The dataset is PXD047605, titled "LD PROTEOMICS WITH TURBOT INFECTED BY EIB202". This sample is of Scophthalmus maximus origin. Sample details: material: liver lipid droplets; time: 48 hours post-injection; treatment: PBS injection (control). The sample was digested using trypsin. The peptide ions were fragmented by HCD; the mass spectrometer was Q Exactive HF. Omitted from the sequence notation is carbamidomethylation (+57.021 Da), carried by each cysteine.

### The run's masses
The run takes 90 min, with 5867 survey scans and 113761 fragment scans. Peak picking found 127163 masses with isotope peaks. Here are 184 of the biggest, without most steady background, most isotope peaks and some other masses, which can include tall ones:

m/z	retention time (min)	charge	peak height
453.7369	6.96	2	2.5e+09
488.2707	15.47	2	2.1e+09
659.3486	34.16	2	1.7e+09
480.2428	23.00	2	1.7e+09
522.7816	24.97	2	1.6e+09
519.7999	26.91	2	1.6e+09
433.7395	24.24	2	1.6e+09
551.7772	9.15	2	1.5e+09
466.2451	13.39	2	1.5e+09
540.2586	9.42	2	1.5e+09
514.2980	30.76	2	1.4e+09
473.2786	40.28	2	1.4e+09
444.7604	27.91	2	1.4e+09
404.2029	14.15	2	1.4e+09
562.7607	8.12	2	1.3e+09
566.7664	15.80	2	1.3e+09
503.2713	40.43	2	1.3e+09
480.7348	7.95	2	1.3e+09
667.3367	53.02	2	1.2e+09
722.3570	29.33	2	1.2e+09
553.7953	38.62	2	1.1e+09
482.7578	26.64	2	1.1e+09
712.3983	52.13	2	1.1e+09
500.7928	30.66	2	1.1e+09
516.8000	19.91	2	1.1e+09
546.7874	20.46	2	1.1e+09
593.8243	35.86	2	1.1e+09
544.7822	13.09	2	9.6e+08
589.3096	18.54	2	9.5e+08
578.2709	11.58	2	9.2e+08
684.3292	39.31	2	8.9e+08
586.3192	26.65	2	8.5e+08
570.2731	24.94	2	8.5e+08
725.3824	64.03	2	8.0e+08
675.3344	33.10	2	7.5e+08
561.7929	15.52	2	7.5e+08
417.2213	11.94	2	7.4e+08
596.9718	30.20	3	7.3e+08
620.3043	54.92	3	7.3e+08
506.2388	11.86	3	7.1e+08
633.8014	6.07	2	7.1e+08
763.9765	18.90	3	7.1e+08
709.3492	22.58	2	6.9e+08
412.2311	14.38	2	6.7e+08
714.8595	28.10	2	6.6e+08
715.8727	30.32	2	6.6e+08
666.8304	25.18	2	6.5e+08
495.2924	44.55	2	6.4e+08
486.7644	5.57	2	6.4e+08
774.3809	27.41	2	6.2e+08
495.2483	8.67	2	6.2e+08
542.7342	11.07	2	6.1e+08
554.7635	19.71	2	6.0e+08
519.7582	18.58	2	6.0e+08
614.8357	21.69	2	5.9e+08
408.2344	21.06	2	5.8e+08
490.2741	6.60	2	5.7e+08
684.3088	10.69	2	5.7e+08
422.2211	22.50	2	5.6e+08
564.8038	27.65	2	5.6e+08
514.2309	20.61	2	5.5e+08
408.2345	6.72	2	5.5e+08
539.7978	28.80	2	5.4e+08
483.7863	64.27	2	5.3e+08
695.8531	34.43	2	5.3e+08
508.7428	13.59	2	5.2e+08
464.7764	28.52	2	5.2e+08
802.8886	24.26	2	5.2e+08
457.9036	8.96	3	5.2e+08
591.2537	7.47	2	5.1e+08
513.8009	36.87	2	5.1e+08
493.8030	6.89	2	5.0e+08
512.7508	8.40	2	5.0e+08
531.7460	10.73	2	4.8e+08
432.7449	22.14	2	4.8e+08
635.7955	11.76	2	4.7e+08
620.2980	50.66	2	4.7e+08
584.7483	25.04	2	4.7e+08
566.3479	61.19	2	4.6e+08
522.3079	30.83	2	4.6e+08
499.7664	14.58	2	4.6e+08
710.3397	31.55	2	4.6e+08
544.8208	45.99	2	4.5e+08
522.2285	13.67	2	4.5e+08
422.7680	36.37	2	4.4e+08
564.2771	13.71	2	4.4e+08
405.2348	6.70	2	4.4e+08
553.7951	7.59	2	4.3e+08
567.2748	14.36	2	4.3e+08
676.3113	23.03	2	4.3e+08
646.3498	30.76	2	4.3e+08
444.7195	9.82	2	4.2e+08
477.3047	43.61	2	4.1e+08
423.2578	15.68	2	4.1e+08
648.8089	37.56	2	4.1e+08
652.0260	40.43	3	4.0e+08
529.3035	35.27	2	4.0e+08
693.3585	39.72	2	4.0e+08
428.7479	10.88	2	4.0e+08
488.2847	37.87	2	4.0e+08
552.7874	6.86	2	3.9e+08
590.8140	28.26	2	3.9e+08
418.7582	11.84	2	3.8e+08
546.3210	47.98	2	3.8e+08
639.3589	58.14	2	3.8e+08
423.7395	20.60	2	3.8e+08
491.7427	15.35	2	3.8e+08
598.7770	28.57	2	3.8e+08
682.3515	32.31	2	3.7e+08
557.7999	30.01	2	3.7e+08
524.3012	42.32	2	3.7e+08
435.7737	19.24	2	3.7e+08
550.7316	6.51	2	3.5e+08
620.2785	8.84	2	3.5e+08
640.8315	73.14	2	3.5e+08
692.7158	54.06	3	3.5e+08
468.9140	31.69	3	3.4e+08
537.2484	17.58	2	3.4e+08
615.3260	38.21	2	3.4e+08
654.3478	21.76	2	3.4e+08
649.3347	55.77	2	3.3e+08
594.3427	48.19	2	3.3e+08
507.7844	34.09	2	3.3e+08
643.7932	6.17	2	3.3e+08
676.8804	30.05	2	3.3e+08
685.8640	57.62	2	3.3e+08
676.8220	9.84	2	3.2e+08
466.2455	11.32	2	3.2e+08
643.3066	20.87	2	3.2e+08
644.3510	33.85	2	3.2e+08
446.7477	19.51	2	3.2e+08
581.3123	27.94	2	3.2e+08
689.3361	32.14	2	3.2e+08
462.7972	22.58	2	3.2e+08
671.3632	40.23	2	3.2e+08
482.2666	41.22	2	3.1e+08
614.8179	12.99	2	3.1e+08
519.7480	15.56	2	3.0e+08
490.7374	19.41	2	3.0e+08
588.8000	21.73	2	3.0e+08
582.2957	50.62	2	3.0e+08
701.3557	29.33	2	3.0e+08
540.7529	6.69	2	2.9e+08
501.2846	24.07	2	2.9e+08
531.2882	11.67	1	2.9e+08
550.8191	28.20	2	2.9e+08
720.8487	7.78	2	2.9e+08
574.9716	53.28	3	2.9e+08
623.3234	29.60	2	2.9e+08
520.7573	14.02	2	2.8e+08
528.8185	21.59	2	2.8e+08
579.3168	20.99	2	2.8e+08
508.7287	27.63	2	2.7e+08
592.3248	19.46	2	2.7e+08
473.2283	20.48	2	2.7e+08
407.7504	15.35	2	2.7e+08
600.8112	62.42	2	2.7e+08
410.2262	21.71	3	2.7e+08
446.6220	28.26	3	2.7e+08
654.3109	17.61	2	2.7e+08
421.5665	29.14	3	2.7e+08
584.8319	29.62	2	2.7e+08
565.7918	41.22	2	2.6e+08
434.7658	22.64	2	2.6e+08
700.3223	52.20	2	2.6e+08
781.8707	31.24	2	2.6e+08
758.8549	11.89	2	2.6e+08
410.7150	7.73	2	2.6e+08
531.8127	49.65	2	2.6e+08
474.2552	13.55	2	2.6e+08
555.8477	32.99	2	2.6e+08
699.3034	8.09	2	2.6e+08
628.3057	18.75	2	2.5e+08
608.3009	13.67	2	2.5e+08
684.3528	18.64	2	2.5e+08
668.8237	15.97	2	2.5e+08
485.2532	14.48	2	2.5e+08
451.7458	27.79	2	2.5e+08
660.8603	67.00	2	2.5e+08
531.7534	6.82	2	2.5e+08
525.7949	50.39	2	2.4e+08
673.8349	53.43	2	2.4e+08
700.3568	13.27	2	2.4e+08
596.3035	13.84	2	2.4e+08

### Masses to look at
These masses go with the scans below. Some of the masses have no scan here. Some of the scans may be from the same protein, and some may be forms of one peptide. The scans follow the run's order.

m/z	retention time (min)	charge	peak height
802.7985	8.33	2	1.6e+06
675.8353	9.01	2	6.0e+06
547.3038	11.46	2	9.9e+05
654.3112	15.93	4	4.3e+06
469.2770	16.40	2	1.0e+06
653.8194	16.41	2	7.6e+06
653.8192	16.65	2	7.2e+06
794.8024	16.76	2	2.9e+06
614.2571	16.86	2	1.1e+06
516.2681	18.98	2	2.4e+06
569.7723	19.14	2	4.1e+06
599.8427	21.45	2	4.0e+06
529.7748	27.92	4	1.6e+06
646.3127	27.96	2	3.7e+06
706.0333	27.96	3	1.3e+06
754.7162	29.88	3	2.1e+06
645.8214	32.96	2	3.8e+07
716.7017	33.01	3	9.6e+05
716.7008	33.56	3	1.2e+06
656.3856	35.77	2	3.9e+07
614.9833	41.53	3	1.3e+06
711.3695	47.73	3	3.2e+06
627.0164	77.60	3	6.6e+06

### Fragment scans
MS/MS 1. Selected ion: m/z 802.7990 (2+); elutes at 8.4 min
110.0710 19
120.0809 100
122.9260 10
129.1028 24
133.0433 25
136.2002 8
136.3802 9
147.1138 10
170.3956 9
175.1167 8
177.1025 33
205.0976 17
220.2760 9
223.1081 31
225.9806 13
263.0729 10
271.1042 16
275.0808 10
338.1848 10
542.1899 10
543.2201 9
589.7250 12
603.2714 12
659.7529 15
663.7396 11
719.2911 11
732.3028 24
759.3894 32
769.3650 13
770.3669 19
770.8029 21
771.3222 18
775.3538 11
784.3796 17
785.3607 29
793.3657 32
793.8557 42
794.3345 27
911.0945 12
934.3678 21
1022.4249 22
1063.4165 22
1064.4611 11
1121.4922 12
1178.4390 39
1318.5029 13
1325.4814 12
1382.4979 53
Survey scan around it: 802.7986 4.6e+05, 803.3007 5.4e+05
Call: KEESEESDEDM(+15.99)GFG
Reliability: 99%
From: Large ribosomal subunit protein P2 (SMAX5B_013601, A0A2U9BFX8)
Annotated peaks: {"223.11": "y2", "542.19": "y5", "603.27": "b5", "732.30": "b6", "934.37": "b8", "1063.42": "b9", "1178.44": "b10", "589.73": "b10²⁺", "1325.48": "b11", "1382.50": "b12", "205.10": "y2-H2O", "1318.50": "b12-CH4SO", "770.80": "precursor-CH4SO²⁺", "120.08": "immonium F"}

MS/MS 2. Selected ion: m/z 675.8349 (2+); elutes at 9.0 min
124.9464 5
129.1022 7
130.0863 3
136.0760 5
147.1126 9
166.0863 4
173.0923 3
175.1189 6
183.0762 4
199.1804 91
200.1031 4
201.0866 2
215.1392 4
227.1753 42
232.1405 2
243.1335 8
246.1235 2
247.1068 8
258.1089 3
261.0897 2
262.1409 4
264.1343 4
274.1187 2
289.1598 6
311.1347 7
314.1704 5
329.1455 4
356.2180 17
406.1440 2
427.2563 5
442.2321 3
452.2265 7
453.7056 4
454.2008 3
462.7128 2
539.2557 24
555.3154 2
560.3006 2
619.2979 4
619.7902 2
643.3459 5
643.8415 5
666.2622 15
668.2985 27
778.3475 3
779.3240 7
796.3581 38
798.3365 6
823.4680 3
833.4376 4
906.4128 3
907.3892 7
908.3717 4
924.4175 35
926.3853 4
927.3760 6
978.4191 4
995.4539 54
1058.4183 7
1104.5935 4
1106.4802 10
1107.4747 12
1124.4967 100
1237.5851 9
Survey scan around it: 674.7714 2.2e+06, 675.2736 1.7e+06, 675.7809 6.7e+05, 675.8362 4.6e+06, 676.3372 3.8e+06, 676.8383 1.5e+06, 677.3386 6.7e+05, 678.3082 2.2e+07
Call: IIEAQQESYNR
Reliability: 99%
From: Kelch-like protein 23 (F2P81_021180, A0A6A4RWJ2)
Annotated peaks: {"175.12": "y1", "289.16": "y2", "452.23": "y3", "539.26": "y4", "668.30": "y5", "796.36": "y6", "924.42": "y7", "462.71": "y7²⁺", "995.45": "y8", "1124.50": "y9", "1237.59": "y10", "619.30": "y10²⁺", "227.18": "b2", "356.22": "b3", "427.26": "b4", "555.32": "b5", "778.35": "y6-H2O", "779.32": "y6-NH3", "906.41": "y7-H2O", "907.39": "y7-NH3", "453.71": "y7-H2O²⁺", "454.20": "y7-NH3²⁺", "978.42": "y8-NH3", "1106.48": "y9-H2O", "1107.47": "y9-NH3", "199.18": "a2", "173.09": "internal-EA-CO", "183.08": "internal-EA-H2O", "200.10": "internal-AQ", "201.09": "internal-EA", "215.14": "internal-IE-CO", "243.13": "internal-IE", "258.11": "internal-QE", "311.13": "internal-EAQ-H2O", "314.17": "internal-IEA", "329.15": "internal-EAQ", "442.23": "internal-IEAQ", "136.08": "immonium Y"}

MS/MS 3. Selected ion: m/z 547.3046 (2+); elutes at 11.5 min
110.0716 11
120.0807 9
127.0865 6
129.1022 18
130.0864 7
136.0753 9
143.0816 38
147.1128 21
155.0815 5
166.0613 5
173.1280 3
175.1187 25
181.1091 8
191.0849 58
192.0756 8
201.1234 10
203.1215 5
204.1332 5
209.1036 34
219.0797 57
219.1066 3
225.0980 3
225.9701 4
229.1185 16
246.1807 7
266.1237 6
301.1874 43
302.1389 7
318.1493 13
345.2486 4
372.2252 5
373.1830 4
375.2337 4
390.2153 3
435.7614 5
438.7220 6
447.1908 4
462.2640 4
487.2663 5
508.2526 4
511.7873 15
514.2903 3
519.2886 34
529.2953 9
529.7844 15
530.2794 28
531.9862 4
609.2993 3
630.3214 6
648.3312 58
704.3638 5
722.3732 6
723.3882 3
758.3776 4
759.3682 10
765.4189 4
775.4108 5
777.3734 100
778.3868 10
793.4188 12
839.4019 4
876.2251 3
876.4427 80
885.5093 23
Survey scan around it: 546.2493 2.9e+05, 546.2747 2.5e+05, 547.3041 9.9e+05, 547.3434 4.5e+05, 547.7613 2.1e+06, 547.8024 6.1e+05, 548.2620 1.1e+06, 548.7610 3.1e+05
Call: AHGLETLAPGK
Reliability: 99%
From: Polypeptide N-acetylgalactosaminyltransferase (GALNT2, A0A2U9BCP2)
Annotated peaks: {"147.11": "y1", "204.13": "y2", "301.19": "y3", "372.23": "y4", "885.51": "y9", "511.79": "y10²⁺", "209.10": "b2", "266.12": "b3", "508.25": "b5", "609.30": "b6", "722.37": "b7", "793.42": "b8", "129.10": "y1-H2O", "130.09": "y1-NH3", "704.36": "b7-H2O", "775.41": "b8-H2O", "181.11": "a2", "110.07": "immonium H"}
Likely also present: SMVEEGSSLR, 2+, precursor 547.76. Ions: y1 175.12, b2 219.08, b3 318.15, y3 375.23, b4 447.19, y4 462.26, y5 519.29, y6 648.33, y7 777.37, y8 876.44

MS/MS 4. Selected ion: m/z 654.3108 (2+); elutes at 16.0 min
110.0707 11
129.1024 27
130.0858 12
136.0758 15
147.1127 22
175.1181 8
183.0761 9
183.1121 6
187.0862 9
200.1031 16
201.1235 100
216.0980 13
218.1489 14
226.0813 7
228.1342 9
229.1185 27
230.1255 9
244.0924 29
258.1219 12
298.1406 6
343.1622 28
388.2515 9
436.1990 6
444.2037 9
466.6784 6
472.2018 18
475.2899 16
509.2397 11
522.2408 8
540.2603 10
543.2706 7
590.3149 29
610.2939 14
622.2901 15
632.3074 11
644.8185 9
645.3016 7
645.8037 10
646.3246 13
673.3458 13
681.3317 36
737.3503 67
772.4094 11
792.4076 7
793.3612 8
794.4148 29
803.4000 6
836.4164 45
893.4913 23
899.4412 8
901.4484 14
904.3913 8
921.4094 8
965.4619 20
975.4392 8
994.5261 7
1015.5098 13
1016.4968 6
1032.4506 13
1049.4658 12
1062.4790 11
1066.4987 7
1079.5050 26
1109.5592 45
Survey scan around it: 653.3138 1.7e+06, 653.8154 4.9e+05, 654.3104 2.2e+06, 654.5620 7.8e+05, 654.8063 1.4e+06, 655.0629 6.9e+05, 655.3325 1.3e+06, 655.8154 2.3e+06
Call: DINEVM(+15.99)N(+0.98)SGLAK
Reliability: 99%
From: Large ribosomal subunit protein P2 (SMAX5B_013601, A0A2U9BFX8)
Annotated peaks: {"147.11": "y1", "218.15": "y2", "388.25": "y4", "475.29": "y5", "590.31": "y6", "737.35": "y7", "836.42": "y8", "965.46": "y9", "1079.51": "y10", "540.26": "y10²⁺", "229.12": "b2", "343.16": "b3", "472.20": "b4", "129.10": "y1-H2O", "130.09": "y1-NH3", "1015.51": "y10-CH4SO", "1062.48": "y10-NH3", "201.12": "a2", "645.30": "precursor-H2O²⁺", "645.80": "precursor-NH3²⁺", "216.10": "internal-NE-CO", "226.08": "internal-NE-H2O", "228.13": "internal-IN", "244.09": "internal-NE"}

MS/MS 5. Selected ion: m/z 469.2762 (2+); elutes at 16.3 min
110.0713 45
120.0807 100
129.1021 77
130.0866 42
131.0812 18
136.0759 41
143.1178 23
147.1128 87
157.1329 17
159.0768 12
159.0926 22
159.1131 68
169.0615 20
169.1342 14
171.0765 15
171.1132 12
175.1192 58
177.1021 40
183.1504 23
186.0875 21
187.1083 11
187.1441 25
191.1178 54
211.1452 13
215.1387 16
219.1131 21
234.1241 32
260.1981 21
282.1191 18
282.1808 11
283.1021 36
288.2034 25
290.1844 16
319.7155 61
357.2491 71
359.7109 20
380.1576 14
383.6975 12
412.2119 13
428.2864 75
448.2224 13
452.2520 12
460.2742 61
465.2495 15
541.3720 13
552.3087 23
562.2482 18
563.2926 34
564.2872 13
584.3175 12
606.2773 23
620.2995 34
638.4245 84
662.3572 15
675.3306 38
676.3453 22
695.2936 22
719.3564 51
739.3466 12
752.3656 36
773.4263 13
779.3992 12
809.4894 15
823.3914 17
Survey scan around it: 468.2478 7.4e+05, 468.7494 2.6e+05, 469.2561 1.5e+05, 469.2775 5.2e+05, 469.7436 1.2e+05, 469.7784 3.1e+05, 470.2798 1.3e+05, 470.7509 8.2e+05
Call: QGNPIAPIK
Reliability: 99%
From: Polypeptide N-acetylgalactosaminyltransferase (GALNT2, A0A2U9BCP2)
Annotated peaks: {"147.11": "y1", "260.20": "y2", "357.25": "y3", "428.29": "y4", "541.37": "y5", "638.42": "y6", "319.72": "y6²⁺", "809.49": "y8", "186.09": "b2", "129.10": "y1-H2O", "130.09": "y1-NH3", "169.06": "b2-NH3", "282.12": "b3-H2O", "283.10": "b3-NH3", "380.16": "b4-NH3", "563.29": "b6-H2O", "773.43": "b8-H2O", "460.27": "precursor-H2O²⁺", "282.18": "internal-PIA"}

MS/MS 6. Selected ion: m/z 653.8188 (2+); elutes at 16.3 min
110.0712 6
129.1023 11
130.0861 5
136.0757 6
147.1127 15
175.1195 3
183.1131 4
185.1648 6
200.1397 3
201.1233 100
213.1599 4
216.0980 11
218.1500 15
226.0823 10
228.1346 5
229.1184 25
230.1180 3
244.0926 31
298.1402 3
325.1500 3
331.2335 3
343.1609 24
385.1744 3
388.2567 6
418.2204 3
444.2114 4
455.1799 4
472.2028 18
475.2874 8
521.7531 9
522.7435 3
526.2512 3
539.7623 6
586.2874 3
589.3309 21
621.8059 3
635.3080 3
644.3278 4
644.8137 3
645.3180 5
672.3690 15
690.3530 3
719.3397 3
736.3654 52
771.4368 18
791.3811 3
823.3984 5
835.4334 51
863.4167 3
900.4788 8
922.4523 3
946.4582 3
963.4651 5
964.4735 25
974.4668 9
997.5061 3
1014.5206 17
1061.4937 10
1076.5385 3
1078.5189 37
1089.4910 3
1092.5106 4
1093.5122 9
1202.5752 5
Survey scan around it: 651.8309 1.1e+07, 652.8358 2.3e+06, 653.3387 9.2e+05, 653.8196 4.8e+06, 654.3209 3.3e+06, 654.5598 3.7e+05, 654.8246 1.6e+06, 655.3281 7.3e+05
Compared with scan 4, the neutral mass is about 0.98 Da lighter. Recurring here: scan 4's b2, b3, b4, y1, y2, y4 and y5. Shifted by that mass: that scan's y6 to 589.33, y7 to 736.37, y8 to 835.43, y9 to 964.47, y10 to 1078.52.
Call: DINEVM(+15.99)NSGLAK
Reliability: 99%
From: Large ribosomal subunit protein P2 (SMAX5B_013601, A0A2U9BFX8)
Annotated peaks: {"147.11": "y1", "218.15": "y2", "331.23": "y3", "388.26": "y4", "475.29": "y5", "589.33": "y6", "736.37": "y7", "835.43": "y8", "418.22": "y8²⁺", "964.47": "y9", "1078.52": "y10", "539.76": "y10²⁺", "229.12": "b2", "343.16": "b3", "472.20": "b4", "1089.49": "b10", "129.10": "y1-H2O", "130.09": "y1-NH3", "200.14": "y2-H2O", "672.37": "y7-CH4SO", "719.34": "y7-NH3", "771.44": "y8-CH4SO", "900.48": "y9-CH4SO", "946.46": "y9-H2O", "1014.52": "y10-CH4SO", "1061.49": "y10-NH3", "325.15": "b3-H2O", "455.18": "b4-NH3", "201.12": "a2", "444.21": "a4", "644.81": "precursor-H2O²⁺", "216.10": "internal-NE-CO", "226.08": "internal-NE-H2O", "228.13": "internal-IN", "244.09": "internal-NE"}

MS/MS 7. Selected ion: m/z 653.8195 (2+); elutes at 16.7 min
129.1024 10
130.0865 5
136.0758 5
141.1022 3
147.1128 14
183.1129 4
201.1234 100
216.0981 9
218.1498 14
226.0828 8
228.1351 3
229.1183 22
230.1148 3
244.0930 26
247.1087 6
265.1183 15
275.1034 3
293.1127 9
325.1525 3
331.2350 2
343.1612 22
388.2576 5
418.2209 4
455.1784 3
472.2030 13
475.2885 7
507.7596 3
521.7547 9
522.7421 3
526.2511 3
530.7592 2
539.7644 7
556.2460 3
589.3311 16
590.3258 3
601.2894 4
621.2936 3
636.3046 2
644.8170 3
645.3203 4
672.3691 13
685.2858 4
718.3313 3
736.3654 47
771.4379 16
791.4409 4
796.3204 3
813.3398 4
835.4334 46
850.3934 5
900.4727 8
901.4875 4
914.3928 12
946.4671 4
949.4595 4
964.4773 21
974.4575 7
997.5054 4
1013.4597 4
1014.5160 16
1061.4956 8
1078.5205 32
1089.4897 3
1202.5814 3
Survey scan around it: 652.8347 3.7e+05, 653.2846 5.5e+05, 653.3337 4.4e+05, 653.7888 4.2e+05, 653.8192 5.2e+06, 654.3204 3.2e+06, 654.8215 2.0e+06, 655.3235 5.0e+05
The same precursor as scan 6 and at about the same time. Shared peaks include scan 6's y5, y6, y7, y8, y8²⁺, y9, y10 and y10²⁺.
Call: DINEVM(+15.99)NSGLAK
Reliability: 99%
From: Large ribosomal subunit protein P2 (SMAX5B_013601, A0A2U9BFX8)
Annotated peaks: {"147.11": "y1", "218.15": "y2", "331.24": "y3", "388.26": "y4", "475.29": "y5", "589.33": "y6", "736.37": "y7", "835.43": "y8", "418.22": "y8²⁺", "964.48": "y9", "1078.52": "y10", "539.76": "y10²⁺", "229.12": "b2", "343.16": "b3", "472.20": "b4", "1089.49": "b10", "129.10": "y1-H2O", "130.09": "y1-NH3", "672.37": "y7-CH4SO", "771.44": "y8-CH4SO", "900.47": "y9-CH4SO", "946.47": "y9-H2O", "1014.52": "y10-CH4SO", "1061.50": "y10-NH3", "530.76": "y10-H2O²⁺", "325.15": "b3-H2O", "455.18": "b4-NH3", "201.12": "a2", "644.82": "precursor-H2O²⁺", "216.10": "internal-NE-CO", "226.08": "internal-NE-H2O", "228.14": "internal-IN", "244.09": "internal-NE", "247.11": "internal-VM(+15.99)", "645.32": "precursor-H2O²⁺ iso1"}
Likely also present: EYVTQEDFM(+15.99)K, 2+, precursor 653.29. Ions: b2 293.11, y4 556.25, y5 685.29, y6 813.34, y7 914.39, y8 1013.46

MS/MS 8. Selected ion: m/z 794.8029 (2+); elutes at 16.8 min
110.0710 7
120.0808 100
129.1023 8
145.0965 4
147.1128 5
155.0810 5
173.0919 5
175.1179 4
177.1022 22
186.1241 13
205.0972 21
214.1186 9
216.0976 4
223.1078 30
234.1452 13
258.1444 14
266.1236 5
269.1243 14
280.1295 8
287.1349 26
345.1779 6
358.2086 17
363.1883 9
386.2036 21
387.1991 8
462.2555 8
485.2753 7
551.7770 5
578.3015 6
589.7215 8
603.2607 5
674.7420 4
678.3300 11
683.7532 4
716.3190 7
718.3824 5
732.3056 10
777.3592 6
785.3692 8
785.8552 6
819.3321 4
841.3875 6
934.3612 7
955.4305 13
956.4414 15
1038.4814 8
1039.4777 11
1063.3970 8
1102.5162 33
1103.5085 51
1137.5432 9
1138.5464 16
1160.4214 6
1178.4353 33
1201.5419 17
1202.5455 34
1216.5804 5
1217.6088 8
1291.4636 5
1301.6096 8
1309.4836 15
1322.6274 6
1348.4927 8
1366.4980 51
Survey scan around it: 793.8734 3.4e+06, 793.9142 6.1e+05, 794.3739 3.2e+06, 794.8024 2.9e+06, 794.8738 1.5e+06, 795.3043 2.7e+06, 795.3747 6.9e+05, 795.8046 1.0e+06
Compared with scan 1, this peptide measures about 15.99 Da lighter. The peaks in common include scan 1's b5, b6, b8, b9, b10, b10²⁺ and y2. Shifted by that mass: scan 1's b11 to 1309.48, b12 to 1366.50.
Call: KEESEESDEDMGFG
Reliability: 99%
From: Large ribosomal subunit protein P2 (SMAX5B_013601, A0A2U9BFX8)
Annotated peaks: {"223.11": "y2", "280.13": "y3", "258.14": "b2", "603.26": "b5", "732.31": "b6", "819.33": "b7", "934.36": "b8", "1063.40": "b9", "1178.44": "b10", "589.72": "b10²⁺", "1309.48": "b11", "1366.50": "b12", "683.75": "b12²⁺", "205.10": "y2-H2O", "1160.42": "b10-H2O", "1291.46": "b11-H2O", "1348.49": "b12-H2O", "674.74": "b12-H2O²⁺", "120.08": "immonium F"}

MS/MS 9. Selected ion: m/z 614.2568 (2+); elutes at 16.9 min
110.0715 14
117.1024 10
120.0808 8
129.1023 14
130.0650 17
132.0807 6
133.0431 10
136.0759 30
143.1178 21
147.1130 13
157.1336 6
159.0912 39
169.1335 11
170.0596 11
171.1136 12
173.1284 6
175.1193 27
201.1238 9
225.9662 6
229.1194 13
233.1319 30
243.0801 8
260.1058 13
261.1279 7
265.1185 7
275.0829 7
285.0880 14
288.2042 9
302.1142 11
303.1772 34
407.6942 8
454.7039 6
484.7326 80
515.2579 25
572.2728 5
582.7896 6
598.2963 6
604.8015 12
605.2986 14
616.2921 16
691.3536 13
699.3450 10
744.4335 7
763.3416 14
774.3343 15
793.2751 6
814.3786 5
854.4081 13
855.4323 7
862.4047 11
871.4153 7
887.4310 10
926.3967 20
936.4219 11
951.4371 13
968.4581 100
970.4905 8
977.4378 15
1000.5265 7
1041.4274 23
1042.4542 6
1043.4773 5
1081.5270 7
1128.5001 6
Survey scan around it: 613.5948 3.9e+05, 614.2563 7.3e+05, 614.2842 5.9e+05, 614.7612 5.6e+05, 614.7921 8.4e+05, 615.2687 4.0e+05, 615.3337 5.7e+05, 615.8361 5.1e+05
Call: WDYM(+15.99)TPDQR
Reliability: 99%
From: Polypeptide N-acetylgalactosaminyltransferase (GALNT2, A0A2U9BCP2)
Annotated peaks: {"175.12": "y1", "303.18": "y2", "515.26": "y4", "763.34": "y6", "926.40": "y7", "1041.43": "y8", "302.11": "b2", "598.30": "y5-H2O", "699.35": "y6-CH4SO", "862.40": "y7-CH4SO", "454.70": "y7-H2O²⁺", "977.44": "y8-CH4SO", "136.08": "immonium Y", "159.09": "immonium W"}

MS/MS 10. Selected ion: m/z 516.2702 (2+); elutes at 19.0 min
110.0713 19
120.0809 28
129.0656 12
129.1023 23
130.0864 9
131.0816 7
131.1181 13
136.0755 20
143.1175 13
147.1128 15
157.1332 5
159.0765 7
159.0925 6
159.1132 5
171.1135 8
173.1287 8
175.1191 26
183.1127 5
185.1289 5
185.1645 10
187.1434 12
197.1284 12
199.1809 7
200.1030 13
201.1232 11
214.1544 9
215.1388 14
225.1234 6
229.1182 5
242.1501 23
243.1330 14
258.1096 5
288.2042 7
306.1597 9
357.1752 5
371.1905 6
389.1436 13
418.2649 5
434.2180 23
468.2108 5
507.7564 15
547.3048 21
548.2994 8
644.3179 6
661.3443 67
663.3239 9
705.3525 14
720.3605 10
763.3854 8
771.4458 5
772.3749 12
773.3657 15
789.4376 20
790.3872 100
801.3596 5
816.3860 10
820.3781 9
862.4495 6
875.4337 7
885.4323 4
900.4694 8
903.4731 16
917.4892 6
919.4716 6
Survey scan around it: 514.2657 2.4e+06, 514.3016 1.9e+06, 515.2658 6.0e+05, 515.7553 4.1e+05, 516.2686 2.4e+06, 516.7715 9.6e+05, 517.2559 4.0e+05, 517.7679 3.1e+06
Call: GAIENIQMR
Reliability: 99%
From: Kelch-like protein 23 (F2P81_021180, A0A6A4RWJ2)
Annotated peaks: {"175.12": "y1", "306.16": "y2", "434.22": "y3", "547.30": "y4", "661.34": "y5", "790.39": "y6", "903.47": "y7", "129.07": "b2", "242.15": "b3", "371.19": "b4", "644.32": "y5-NH3", "772.37": "y6-H2O", "773.37": "y6-NH3", "468.21": "b5-NH3", "214.15": "a3", "507.76": "precursor-NH3²⁺", "157.13": "internal-AI-CO", "185.13": "internal-AI", "215.14": "internal-IE-CO", "225.12": "internal-IE-H2O", "243.13": "internal-IE", "357.18": "internal-IEN"}

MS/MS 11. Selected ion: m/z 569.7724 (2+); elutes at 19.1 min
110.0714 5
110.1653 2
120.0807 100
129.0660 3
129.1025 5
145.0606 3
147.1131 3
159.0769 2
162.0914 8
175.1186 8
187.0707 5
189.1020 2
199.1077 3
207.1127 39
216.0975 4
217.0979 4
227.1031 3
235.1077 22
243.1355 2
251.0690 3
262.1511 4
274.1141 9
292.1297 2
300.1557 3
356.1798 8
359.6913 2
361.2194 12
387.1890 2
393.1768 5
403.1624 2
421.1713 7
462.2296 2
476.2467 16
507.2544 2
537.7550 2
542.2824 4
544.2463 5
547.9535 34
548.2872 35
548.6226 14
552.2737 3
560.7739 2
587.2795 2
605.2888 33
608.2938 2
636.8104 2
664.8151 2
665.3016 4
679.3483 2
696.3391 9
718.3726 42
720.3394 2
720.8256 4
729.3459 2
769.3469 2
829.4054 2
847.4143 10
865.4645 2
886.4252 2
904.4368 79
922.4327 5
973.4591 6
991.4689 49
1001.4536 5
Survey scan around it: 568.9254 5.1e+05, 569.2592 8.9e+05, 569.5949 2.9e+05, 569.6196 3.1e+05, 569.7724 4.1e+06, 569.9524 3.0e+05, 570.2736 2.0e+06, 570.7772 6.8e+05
Call: FSGELEDVSR
Reliability: 99%
From: Kelch-like protein 23 (F2P81_021180, A0A6A4RWJ2)
Annotated peaks: {"175.12": "y1", "262.15": "y2", "361.22": "y3", "476.25": "y4", "605.29": "y5", "718.37": "y6", "359.69": "y6²⁺", "847.41": "y7", "904.44": "y8", "991.47": "y9", "235.11": "b2", "292.13": "b3", "421.17": "b4", "587.28": "y5-H2O", "829.41": "y7-H2O", "886.43": "y8-H2O", "973.46": "y9-H2O", "217.10": "b2-H2O", "403.16": "b4-H2O", "207.11": "a2", "393.18": "a4", "145.06": "internal-SG", "159.08": "internal-GE-CO", "187.07": "internal-GE", "243.14": "internal-EL", "300.16": "internal-GEL", "387.19": "internal-SGEL", "120.08": "immonium F"}

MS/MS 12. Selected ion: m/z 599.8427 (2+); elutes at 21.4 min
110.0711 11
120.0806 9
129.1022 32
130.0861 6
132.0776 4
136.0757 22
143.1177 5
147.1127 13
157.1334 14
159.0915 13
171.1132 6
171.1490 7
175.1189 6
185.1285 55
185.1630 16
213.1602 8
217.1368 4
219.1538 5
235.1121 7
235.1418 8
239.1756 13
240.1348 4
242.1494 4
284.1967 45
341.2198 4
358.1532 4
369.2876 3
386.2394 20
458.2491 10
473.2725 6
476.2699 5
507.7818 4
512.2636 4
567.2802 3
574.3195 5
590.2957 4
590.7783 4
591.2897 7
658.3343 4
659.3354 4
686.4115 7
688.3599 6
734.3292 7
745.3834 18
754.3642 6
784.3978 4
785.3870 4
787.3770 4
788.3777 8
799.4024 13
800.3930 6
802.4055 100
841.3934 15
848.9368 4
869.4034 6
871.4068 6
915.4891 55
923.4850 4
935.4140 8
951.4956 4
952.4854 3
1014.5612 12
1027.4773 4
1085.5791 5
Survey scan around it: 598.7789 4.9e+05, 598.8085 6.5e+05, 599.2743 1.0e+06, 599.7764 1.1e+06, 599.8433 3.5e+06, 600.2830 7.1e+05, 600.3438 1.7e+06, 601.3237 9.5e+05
Call: LAVLGGNTSPAAK
Reliability: 99%
From: Large ribosomal subunit protein P2 (SMAX5B_013601, A0A2U9BFX8)
Annotated peaks: {"147.11": "y1", "386.24": "y4", "473.27": "y5", "574.32": "y6", "688.36": "y7", "745.38": "y8", "802.41": "y9", "915.49": "y10", "458.25": "y10²⁺", "1014.56": "y11", "507.78": "y11²⁺", "185.13": "b2", "284.20": "b3", "129.10": "y1-H2O", "130.09": "y1-NH3", "784.40": "y9-H2O", "157.13": "a2", "143.12": "internal-AV-CO", "171.11": "internal-AV", "185.16": "internal-VL-CO", "213.16": "internal-VL", "240.13": "internal-PAA", "341.22": "internal-AVLG"}

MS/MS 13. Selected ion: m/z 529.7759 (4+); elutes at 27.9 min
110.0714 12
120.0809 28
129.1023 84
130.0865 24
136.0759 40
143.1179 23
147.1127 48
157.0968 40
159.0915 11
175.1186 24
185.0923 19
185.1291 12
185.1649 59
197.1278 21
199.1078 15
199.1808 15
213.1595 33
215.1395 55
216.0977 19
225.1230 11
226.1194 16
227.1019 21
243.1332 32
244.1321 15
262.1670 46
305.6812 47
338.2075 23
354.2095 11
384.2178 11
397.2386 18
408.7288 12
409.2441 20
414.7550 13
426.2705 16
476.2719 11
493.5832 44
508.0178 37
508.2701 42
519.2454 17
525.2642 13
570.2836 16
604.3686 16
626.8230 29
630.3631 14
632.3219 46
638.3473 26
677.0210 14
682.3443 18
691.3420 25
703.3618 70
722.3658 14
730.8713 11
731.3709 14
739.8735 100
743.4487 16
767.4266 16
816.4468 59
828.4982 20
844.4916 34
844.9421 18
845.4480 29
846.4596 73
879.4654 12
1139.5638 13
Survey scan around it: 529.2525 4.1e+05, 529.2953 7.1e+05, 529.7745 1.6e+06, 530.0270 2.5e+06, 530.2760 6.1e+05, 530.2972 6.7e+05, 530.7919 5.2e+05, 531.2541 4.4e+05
Call: SPDKPLPELNEEYKDTLK
Reliability: 99%
From: Kelch-like protein 23 (F2P81_021180, A0A6A4RWJ2)
Annotated peaks: {"147.11": "y1", "476.27": "y4", "604.37": "y5", "767.43": "y6", "384.22": "y6²⁺", "1139.56": "y9", "570.28": "y9²⁺", "626.82": "y10²⁺", "691.34": "y11²⁺", "739.87": "y12²⁺", "493.58": "y12³⁺", "844.94": "y14²⁺", "677.02": "y17³⁺", "508.02": "y17⁴⁺", "185.09": "b2", "525.26": "b5", "638.35": "b6", "129.10": "y1-H2O", "130.09": "y1-NH3", "682.34": "y11-H2O²⁺", "730.87": "y12-H2O²⁺", "157.10": "a2", "136.08": "immonium Y", "508.27": "y17⁴⁺ iso1", "731.37": "y12-H2O²⁺ iso1", "845.45": "y14²⁺ iso1"}

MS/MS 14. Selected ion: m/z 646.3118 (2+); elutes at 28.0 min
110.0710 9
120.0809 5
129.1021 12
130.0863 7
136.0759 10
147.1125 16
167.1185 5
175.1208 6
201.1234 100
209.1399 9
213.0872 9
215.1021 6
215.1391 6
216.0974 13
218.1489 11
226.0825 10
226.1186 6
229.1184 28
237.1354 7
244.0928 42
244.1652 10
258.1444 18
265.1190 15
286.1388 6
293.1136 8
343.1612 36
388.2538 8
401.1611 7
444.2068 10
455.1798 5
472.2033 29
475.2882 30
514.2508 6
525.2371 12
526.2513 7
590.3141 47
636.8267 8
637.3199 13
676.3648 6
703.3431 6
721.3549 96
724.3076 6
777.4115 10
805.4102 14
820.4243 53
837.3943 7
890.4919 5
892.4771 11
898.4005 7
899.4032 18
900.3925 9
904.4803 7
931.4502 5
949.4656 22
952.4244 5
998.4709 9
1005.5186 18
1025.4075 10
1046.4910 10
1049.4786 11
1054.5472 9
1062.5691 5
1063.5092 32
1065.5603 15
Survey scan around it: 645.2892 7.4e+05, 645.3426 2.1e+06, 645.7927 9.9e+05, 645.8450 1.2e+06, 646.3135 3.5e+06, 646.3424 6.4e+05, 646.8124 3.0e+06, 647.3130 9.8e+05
Relative to scan 4, this peptide measures about 16.00 Da lighter. Shared peaks include that scan's b2, b3, b4, y1, y2, y4, y5 and y6. Moved by the same mass: that scan's y7 to 721.35, y8 to 820.42, y9 to 949.47, y10 to 1063.51.
Call: DINEVMN(+0.98)SGLAK
Reliability: 99%
From: Large ribosomal subunit protein P2 (SMAX5B_013601, A0A2U9BFX8)
Annotated peaks: {"147.11": "y1", "218.15": "y2", "388.25": "y4", "475.29": "y5", "590.31": "y6", "721.35": "y7", "820.42": "y8", "949.47": "y9", "1063.51": "y10", "229.12": "b2", "343.16": "b3", "472.20": "b4", "129.10": "y1-H2O", "130.09": "y1-NH3", "703.34": "y7-H2O", "931.45": "y9-H2O", "1046.49": "y10-NH3", "455.18": "b4-NH3", "201.12": "a2", "444.21": "a4", "216.10": "internal-NE-CO", "226.08": "internal-NE-H2O", "244.09": "internal-NE", "258.14": "internal-SGL"}

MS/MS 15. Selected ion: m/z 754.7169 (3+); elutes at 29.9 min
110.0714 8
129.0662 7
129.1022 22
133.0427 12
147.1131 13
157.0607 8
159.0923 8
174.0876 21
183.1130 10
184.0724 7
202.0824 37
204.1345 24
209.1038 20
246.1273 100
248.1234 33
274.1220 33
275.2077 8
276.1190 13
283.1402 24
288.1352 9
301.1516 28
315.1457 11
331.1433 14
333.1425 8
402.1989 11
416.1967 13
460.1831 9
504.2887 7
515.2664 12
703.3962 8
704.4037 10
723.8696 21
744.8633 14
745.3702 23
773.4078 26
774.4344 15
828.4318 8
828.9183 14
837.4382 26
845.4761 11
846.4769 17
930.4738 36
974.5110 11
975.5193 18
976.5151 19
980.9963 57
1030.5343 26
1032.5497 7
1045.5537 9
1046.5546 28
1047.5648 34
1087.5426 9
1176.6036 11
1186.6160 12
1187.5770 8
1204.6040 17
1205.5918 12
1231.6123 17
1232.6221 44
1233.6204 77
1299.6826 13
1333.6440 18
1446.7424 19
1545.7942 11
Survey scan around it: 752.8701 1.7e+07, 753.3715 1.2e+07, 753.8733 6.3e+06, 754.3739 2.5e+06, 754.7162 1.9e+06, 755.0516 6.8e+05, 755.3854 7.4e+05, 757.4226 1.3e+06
Call: NSVTWQVIEGDEEKEELKK selected as M+1
Reliability: 99%
From: Kelch-like protein 23 (F2P81_021180, A0A6A4RWJ2)
Annotated peaks: {"147.11": "y1", "275.21": "y2", "1032.55": "y8", "1204.60": "y10", "1333.64": "y11", "1446.74": "y12", "723.87": "y12²⁺", "1545.79": "y13", "773.41": "y13²⁺", "837.44": "y14²⁺", "930.47": "y15²⁺", "981.00": "y16²⁺", "1030.53": "y17²⁺", "202.08": "b2", "301.15": "b3", "402.20": "b4", "129.10": "y1-H2O", "1187.58": "y10-NH3", "828.43": "y14-H2O²⁺", "828.92": "y14-NH3²⁺", "184.07": "b2-H2O", "283.14": "b3-H2O", "174.09": "a2", "416.20": "internal-TWQ", "159.09": "immonium W"}

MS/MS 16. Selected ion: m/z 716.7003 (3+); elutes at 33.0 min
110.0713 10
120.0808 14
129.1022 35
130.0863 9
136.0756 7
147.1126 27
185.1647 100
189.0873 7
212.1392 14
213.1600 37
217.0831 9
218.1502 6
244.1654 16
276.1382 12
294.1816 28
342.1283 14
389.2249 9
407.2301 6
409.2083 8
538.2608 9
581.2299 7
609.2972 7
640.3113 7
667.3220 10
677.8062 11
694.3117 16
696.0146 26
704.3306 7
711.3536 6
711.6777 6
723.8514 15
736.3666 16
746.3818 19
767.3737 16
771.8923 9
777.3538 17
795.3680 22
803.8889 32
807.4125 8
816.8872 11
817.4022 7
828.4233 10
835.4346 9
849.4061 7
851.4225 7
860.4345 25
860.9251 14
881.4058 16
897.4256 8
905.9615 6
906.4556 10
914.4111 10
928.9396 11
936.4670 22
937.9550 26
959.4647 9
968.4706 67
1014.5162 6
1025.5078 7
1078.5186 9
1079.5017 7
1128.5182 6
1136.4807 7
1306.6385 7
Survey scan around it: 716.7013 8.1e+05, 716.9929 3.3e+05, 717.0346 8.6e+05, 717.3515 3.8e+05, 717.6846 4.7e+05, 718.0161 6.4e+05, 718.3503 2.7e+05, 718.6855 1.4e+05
Compared with scan 7, this peptide measures about 841.45 Da heavier. The peaks in common include scan 7's y1, y2, y7, y8 and y10.
Call: VISELN(+0.98)GKDINEVM(+15.99)NSGLAK
Reliability: 98%
From: Large ribosomal subunit protein P2 (SMAX5B_013601, A0A2U9BFX8)
Annotated peaks: {"147.11": "y1", "218.15": "y2", "736.37": "y7", "835.43": "y8", "1078.52": "y10", "1306.64": "y12", "746.38": "y14²⁺", "803.89": "y15²⁺", "860.43": "y16²⁺", "968.47": "y18²⁺", "213.16": "b2", "129.10": "y1-H2O", "130.09": "y1-NH3", "1014.52": "y10-CH4SO", "771.89": "y15-CH4SO²⁺", "851.42": "y16-H2O²⁺", "936.47": "y18-CH4SO²⁺", "959.46": "y18-H2O²⁺", "185.16": "a2", "189.09": "internal-SE-CO", "217.08": "internal-SE"}

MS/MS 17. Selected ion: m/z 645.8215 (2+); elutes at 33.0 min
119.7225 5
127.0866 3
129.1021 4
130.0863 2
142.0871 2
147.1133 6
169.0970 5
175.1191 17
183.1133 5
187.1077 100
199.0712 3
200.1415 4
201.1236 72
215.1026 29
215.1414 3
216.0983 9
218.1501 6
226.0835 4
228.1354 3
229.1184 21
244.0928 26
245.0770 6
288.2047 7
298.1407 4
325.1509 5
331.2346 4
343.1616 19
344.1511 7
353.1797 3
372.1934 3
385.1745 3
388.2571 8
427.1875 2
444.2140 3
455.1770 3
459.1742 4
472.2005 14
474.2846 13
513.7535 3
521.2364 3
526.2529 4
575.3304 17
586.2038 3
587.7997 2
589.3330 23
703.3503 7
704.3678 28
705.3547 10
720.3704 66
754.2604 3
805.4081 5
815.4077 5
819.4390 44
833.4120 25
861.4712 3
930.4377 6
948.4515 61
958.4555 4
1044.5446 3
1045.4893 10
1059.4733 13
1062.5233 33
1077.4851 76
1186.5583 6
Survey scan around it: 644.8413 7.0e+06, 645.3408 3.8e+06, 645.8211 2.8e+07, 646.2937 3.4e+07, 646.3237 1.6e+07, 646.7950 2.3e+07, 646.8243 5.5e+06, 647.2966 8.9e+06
Relative to scan 14, the neutral mass is about 0.98 Da lighter. Recurring here: that scan's b2, b3, b4, y1, y2 and y4. Moved by the same mass: scan 14's y6 to 589.33, y7 to 720.37, y8 to 819.44, y10 to 1062.52.
Call: DINEVMNSGLAK
Reliability: 99%
From: Large ribosomal subunit protein P2 (SMAX5B_013601, A0A2U9BFX8)
Annotated peaks: {"147.11": "y1", "218.15": "y2", "331.23": "y3", "388.26": "y4", "589.33": "y6", "720.37": "y7", "819.44": "y8", "1062.52": "y10", "229.12": "b2", "343.16": "b3", "472.20": "b4", "129.10": "y1-H2O", "130.09": "y1-NH3", "200.14": "y2-H2O", "703.35": "y7-NH3", "1045.49": "y10-NH3", "325.15": "b3-H2O", "455.18": "b4-NH3", "201.12": "a2"}
Likely also present: DVEDEETWIR, 2+, precursor 646.29. Ions: y1 175.12, b2 215.10, y2 288.20, b4 459.17, y3 474.28, y4 575.33, y6 833.41, y8 1077.49

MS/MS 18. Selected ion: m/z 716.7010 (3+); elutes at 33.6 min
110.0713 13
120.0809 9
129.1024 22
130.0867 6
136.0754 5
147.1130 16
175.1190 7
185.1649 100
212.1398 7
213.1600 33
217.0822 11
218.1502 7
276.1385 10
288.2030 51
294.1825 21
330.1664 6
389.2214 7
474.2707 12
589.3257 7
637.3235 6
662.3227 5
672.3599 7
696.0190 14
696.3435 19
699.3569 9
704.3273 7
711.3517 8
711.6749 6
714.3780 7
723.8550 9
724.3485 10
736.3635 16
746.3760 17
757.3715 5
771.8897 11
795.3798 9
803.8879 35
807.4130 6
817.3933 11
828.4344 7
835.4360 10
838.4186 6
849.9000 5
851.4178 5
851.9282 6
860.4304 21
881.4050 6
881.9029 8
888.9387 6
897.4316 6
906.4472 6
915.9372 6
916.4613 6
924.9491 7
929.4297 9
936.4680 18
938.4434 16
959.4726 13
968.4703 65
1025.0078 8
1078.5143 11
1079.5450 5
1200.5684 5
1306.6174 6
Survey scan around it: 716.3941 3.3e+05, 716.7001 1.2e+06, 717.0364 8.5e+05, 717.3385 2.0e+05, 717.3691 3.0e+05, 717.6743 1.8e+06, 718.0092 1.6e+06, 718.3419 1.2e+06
Same precursor as scan 16. Recurring here: scan 16's y7, y8, y10, y12, y14²⁺, y15²⁺, y16²⁺ and y18²⁺.
Call: VISELN(+0.98)GKDINEVM(+15.99)NSGLAK
Reliability: 99%
From: Large ribosomal subunit protein P2 (SMAX5B_013601, A0A2U9BFX8)
Annotated peaks: {"147.11": "y1", "218.15": "y2", "589.33": "y6", "736.36": "y7", "835.44": "y8", "1078.51": "y10", "1306.62": "y12", "746.38": "y14²⁺", "803.89": "y15²⁺", "860.43": "y16²⁺", "924.95": "y17²⁺", "968.47": "y18²⁺", "1025.01": "y19²⁺", "213.16": "b2", "714.38": "b7", "129.10": "y1-H2O", "130.09": "y1-NH3", "771.89": "y15-CH4SO²⁺", "795.38": "y15-NH3²⁺", "828.43": "y16-CH4SO²⁺", "851.42": "y16-H2O²⁺", "851.93": "y16-NH3²⁺", "915.94": "y17-H2O²⁺", "936.47": "y18-CH4SO²⁺", "959.47": "y18-H2O²⁺", "696.34": "b7-H2O", "185.16": "a2", "217.08": "internal-SE", "330.17": "internal-ISE"}

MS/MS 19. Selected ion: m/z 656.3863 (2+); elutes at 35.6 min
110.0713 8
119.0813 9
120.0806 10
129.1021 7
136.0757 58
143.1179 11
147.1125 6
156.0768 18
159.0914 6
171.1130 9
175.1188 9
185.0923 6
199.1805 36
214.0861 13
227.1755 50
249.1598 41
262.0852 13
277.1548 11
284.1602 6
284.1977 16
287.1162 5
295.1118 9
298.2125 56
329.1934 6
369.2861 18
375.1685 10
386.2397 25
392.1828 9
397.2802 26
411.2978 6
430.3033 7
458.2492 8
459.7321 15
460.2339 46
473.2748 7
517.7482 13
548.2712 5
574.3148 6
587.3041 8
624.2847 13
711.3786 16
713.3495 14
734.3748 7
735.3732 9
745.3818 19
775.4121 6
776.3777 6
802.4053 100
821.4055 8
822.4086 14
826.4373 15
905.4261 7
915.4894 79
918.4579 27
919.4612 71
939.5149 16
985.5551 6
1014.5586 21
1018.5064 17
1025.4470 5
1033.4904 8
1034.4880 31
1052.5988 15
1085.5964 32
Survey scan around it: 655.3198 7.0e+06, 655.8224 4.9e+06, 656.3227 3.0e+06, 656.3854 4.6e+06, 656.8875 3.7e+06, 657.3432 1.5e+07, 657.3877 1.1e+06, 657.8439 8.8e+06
Compared with scan 12, the neutral mass is about 113.09 Da heavier. Shared peaks include that scan's y4, y5, y6, y8, y9, y10, y10²⁺ and y11. Shifted by that mass: that scan's b2 to 298.21 (b3 here), b3 to 397.28 (b4 here).
Call: LLAVLGGNTSPAAK
Reliability: 99%
From: Large ribosomal subunit protein P2 (SMAX5B_013601, A0A2U9BFX8)
Annotated peaks: {"147.11": "y1", "386.24": "y4", "473.27": "y5", "574.31": "y6", "745.38": "y8", "802.41": "y9", "915.49": "y10", "458.25": "y10²⁺", "1014.56": "y11", "1085.60": "y12", "227.18": "b2", "298.21": "b3", "397.28": "b4", "129.10": "y1-H2O", "199.18": "a2", "369.29": "a4", "284.20": "internal-LAV"}

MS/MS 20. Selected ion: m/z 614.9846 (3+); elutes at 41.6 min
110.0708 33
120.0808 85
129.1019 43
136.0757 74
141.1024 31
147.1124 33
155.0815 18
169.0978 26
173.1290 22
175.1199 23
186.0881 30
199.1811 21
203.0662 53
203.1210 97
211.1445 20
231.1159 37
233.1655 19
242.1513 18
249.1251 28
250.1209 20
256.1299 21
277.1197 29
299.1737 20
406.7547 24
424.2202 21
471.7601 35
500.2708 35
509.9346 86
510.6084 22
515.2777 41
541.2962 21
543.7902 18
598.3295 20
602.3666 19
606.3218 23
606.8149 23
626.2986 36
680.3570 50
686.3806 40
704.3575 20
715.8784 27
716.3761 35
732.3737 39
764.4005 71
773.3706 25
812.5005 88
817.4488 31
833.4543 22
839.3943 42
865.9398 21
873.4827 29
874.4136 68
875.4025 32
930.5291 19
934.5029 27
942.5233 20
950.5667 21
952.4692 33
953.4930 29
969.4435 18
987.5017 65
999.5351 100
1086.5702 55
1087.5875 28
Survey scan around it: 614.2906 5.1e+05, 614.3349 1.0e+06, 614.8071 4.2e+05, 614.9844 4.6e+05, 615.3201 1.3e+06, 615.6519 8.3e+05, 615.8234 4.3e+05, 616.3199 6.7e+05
Call: SDLPASSVVITFHNEAR
Reliability: 99%
From: Polypeptide N-acetylgalactosaminyltransferase (GALNT2, A0A2U9BCP2)
Annotated peaks: {"175.12": "y1", "626.30": "y5", "773.37": "y6", "874.41": "y7", "987.50": "y8", "1086.57": "y9", "543.79": "y9²⁺", "680.36": "y12²⁺", "715.88": "y13²⁺", "764.40": "y14²⁺", "509.93": "y14³⁺", "203.07": "b2", "256.13": "internal-PAS", "541.30": "internal-PASSVV", "110.07": "immonium H", "120.08": "immonium F", "716.38": "y13²⁺ iso1"}

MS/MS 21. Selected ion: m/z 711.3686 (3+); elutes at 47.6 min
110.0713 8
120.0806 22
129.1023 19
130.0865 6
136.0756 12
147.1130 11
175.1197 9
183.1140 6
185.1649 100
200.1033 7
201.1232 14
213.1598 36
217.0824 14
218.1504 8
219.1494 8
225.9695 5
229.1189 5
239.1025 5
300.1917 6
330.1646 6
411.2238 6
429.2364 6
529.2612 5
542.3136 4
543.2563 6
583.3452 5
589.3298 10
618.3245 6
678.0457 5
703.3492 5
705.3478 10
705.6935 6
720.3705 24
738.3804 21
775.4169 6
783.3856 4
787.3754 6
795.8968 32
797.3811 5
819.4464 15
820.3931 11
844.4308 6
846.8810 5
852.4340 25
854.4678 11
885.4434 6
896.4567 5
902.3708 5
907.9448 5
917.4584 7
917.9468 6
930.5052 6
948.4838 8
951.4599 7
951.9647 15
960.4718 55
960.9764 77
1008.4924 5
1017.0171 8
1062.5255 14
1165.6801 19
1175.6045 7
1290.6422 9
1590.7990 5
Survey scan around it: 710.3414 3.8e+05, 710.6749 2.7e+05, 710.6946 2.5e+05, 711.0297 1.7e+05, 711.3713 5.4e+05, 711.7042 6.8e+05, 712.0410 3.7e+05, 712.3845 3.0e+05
Compared with scan 16, the neutral mass is about 16.00 Da lighter. Recurring here: scan 16's b2, y1 and y2. Shifted by that mass, divided by the ion's charge: that scan's y7 to 720.37, y8 to 819.45, y10 to 1062.53, y12 to 1290.64, y14²⁺ to 738.38.
Call: VISELN(+0.98)GKDINEVMNSGLAK
Reliability: 99%
From: Large ribosomal subunit protein P2 (SMAX5B_013601, A0A2U9BFX8)
Annotated peaks: {"147.11": "y1", "218.15": "y2", "589.33": "y6", "720.37": "y7", "819.45": "y8", "948.48": "y9", "1062.53": "y10", "1175.60": "y11", "1290.64": "y12", "738.38": "y14²⁺", "795.90": "y15²⁺", "852.43": "y16²⁺", "960.47": "y18²⁺", "1017.02": "y19²⁺", "213.16": "b2", "300.19": "b3", "429.24": "b4", "542.31": "b5", "129.10": "y1-H2O", "130.09": "y1-NH3", "201.12": "y2-NH3", "703.35": "y7-NH3", "787.38": "y15-NH3²⁺", "907.94": "y17-H2O²⁺", "951.46": "y18-H2O²⁺", "951.96": "y18-NH3²⁺", "1008.49": "y19-NH3²⁺", "411.22": "b4-H2O", "185.16": "a2", "705.69": "precursor-NH3³⁺", "217.08": "internal-SE", "229.12": "internal-LN(+0.98)", "330.16": "internal-ISE", "960.98": "y18²⁺ iso1"}

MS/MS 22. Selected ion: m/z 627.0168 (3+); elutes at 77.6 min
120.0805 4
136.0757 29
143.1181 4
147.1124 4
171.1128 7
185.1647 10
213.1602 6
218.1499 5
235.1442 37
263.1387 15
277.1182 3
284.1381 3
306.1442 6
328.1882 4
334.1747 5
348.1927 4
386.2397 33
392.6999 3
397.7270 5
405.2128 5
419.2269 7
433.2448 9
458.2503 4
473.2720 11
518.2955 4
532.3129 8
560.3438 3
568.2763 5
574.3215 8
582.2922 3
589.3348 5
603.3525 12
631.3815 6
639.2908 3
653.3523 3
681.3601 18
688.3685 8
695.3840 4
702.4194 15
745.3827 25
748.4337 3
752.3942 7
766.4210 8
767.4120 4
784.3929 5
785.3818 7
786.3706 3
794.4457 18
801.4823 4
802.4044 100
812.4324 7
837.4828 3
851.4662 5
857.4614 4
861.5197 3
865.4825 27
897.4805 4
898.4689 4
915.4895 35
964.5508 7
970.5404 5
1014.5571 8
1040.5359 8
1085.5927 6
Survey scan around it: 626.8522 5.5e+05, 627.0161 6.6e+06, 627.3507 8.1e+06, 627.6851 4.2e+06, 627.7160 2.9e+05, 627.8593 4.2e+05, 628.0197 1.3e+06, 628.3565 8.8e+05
Relative to scan 19, this peptide measures about 567.27 Da heavier. Recurring here: scan 19's y5, y6, y8, y9, y10, y10²⁺, y11 and y12. Moved by the same mass: that scan's b2 to 794.45 (b7 here), b3 to 865.48 (b8 here), b4 to 964.55 (b9 here).
Call: YVAAYLLAVLGGNTSPAAK
Reliability: 99%
From: Large ribosomal subunit protein P2 (SMAX5B_013601, A0A2U9BFX8)
Annotated peaks: {"147.11": "y1", "218.15": "y2", "386.24": "y4", "473.27": "y5", "574.32": "y6", "688.37": "y7", "745.38": "y8", "802.40": "y9", "915.49": "y10", "458.25": "y10²⁺", "1014.56": "y11", "1085.59": "y12", "263.14": "b2", "334.17": "b3", "405.21": "b4", "568.28": "b5", "681.36": "b6", "794.45": "b7", "865.48": "b8", "964.55": "b9", "784.39": "y9-H2O", "785.38": "y9-NH3", "392.70": "y9-H2O²⁺", "897.48": "y10-H2O", "898.47": "y10-NH3", "235.14": "a2", "837.48": "a8", "143.12": "internal-VA-CO", "171.11": "internal-VA", "185.16": "internal-VL-CO", "213.16": "internal-VL", "306.14": "internal-AAY", "348.19": "internal-AYL", "419.23": "internal-AAYL", "136.08": "immonium Y"}

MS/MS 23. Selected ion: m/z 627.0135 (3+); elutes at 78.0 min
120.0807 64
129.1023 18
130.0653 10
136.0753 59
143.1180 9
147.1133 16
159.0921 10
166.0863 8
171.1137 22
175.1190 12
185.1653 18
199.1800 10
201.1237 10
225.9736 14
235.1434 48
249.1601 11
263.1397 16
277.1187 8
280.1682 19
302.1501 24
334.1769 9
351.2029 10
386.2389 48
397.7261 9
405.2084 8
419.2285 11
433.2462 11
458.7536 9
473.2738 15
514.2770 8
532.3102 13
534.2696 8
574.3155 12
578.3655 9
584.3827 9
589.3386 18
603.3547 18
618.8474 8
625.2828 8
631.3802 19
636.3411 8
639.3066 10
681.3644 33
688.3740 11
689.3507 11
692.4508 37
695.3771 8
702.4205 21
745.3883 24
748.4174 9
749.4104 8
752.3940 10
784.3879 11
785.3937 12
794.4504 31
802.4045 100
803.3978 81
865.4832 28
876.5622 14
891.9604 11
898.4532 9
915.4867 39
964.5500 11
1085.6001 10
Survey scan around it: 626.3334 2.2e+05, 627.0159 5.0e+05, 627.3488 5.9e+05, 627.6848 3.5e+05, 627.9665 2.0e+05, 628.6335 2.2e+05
The same precursor as scan 22 and at about the same time. Recurring here: that scan's y4, y5, y6, y7, y8, y9, y10 and y12.
Call: YVAAYLLAVLGGNTSPAAK
Reliability: 99%
From: Large ribosomal subunit protein P2 (SMAX5B_013601, A0A2U9BFX8)
Annotated peaks: {"147.11": "y1", "386.24": "y4", "473.27": "y5", "574.32": "y6", "688.37": "y7", "745.39": "y8", "802.40": "y9", "915.49": "y10", "1085.60": "y12", "263.14": "b2", "334.18": "b3", "405.21": "b4", "681.36": "b6", "794.45": "b7", "865.48": "b8", "964.55": "b9", "129.10": "y1-H2O", "201.12": "y2-NH3", "784.39": "y9-H2O", "785.39": "y9-NH3", "898.45": "y10-NH3", "235.14": "a2", "143.12": "internal-VA-CO", "171.11": "internal-VA", "419.23": "internal-AAYL", "136.08": "immonium Y"}

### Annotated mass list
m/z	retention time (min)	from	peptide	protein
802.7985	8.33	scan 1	KEESEESDEDM(+15.99)GFG	Large ribosomal subunit protein P2 (A0A2U9BFX8)
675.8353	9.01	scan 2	IIEAQQESYNR	Kelch-like protein 23 (A0A6A4RWJ2)
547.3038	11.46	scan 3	AHGLETLAPGK	GALNT2
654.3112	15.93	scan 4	DINEVM(+15.99)N(+0.98)SGLAK	Large ribosomal subunit protein P2 (A0A2U9BFX8)
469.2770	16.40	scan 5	QGNPIAPIK	GALNT2
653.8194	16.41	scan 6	DINEVM(+15.99)NSGLAK	Large ribosomal subunit protein P2 (A0A2U9BFX8)
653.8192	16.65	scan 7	DINEVM(+15.99)NSGLAK	Large ribosomal subunit protein P2 (A0A2U9BFX8)
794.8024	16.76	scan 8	KEESEESDEDMGFG	Large ribosomal subunit protein P2 (A0A2U9BFX8)
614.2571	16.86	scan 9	WDYM(+15.99)TPDQR	GALNT2
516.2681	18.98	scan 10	GAIENIQMR	Kelch-like protein 23 (A0A6A4RWJ2)
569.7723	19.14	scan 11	FSGELEDVSR	Kelch-like protein 23 (A0A6A4RWJ2)
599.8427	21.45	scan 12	LAVLGGNTSPAAK	Large ribosomal subunit protein P2 (A0A2U9BFX8)
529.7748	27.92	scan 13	SPDKPLPELNEEYKDTLK	Kelch-like protein 23 (A0A6A4RWJ2)
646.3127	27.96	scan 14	DINEVMN(+0.98)SGLAK	Large ribosomal subunit protein P2 (A0A2U9BFX8)
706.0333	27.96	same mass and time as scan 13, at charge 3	SPDKPLPELNEEYKDTLK	Kelch-like protein 23 (A0A6A4RWJ2)
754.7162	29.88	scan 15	NSVTWQVIEGDEEKEELKK selected as M+1	Kelch-like protein 23 (A0A6A4RWJ2)
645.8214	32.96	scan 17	DINEVMNSGLAK	Large ribosomal subunit protein P2 (A0A2U9BFX8)
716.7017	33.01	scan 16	VISELN(+0.98)GKDINEVM(+15.99)NSGLAK	Large ribosomal subunit protein P2 (A0A2U9BFX8)
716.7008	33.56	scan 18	VISELN(+0.98)GKDINEVM(+15.99)NSGLAK	Large ribosomal subunit protein P2 (A0A2U9BFX8)
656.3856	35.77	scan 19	LLAVLGGNTSPAAK	Large ribosomal subunit protein P2 (A0A2U9BFX8)
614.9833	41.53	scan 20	SDLPASSVVITFHNEAR	GALNT2
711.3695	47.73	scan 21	VISELN(+0.98)GKDINEVMNSGLAK	Large ribosomal subunit protein P2 (A0A2U9BFX8)
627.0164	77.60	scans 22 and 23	YVAAYLLAVLGGNTSPAAK	Large ribosomal subunit protein P2 (A0A2U9BFX8)

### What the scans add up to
- Scans 1, 4, 6, 7, 8, 12, 14, 16, 17, 18, 19, 21, 22 and 23: 6 peptides of Large ribosomal subunit protein P2 (SMAX5B_013601, A0A2U9BFX8). These scans cover residues 3-21, 42-61 and 101-114 of its 117 residues.
- Scans 2, 10, 11, 13 and 15: 5 peptides of Kelch-like protein 23 (F2P81_021180, A0A6A4RWJ2). These scans cover residues 634-651, 677-685, 780-789 and 842-871 of its 942 residues.
- Scans 3, 5, 9 and 20: 4 peptides of Polypeptide N-acetylgalactosaminyltransferase (GALNT2, A0A2U9BCP2). These scans cover residues 52-62, 120-136, 269-277 and 281-289 of its 558 residues.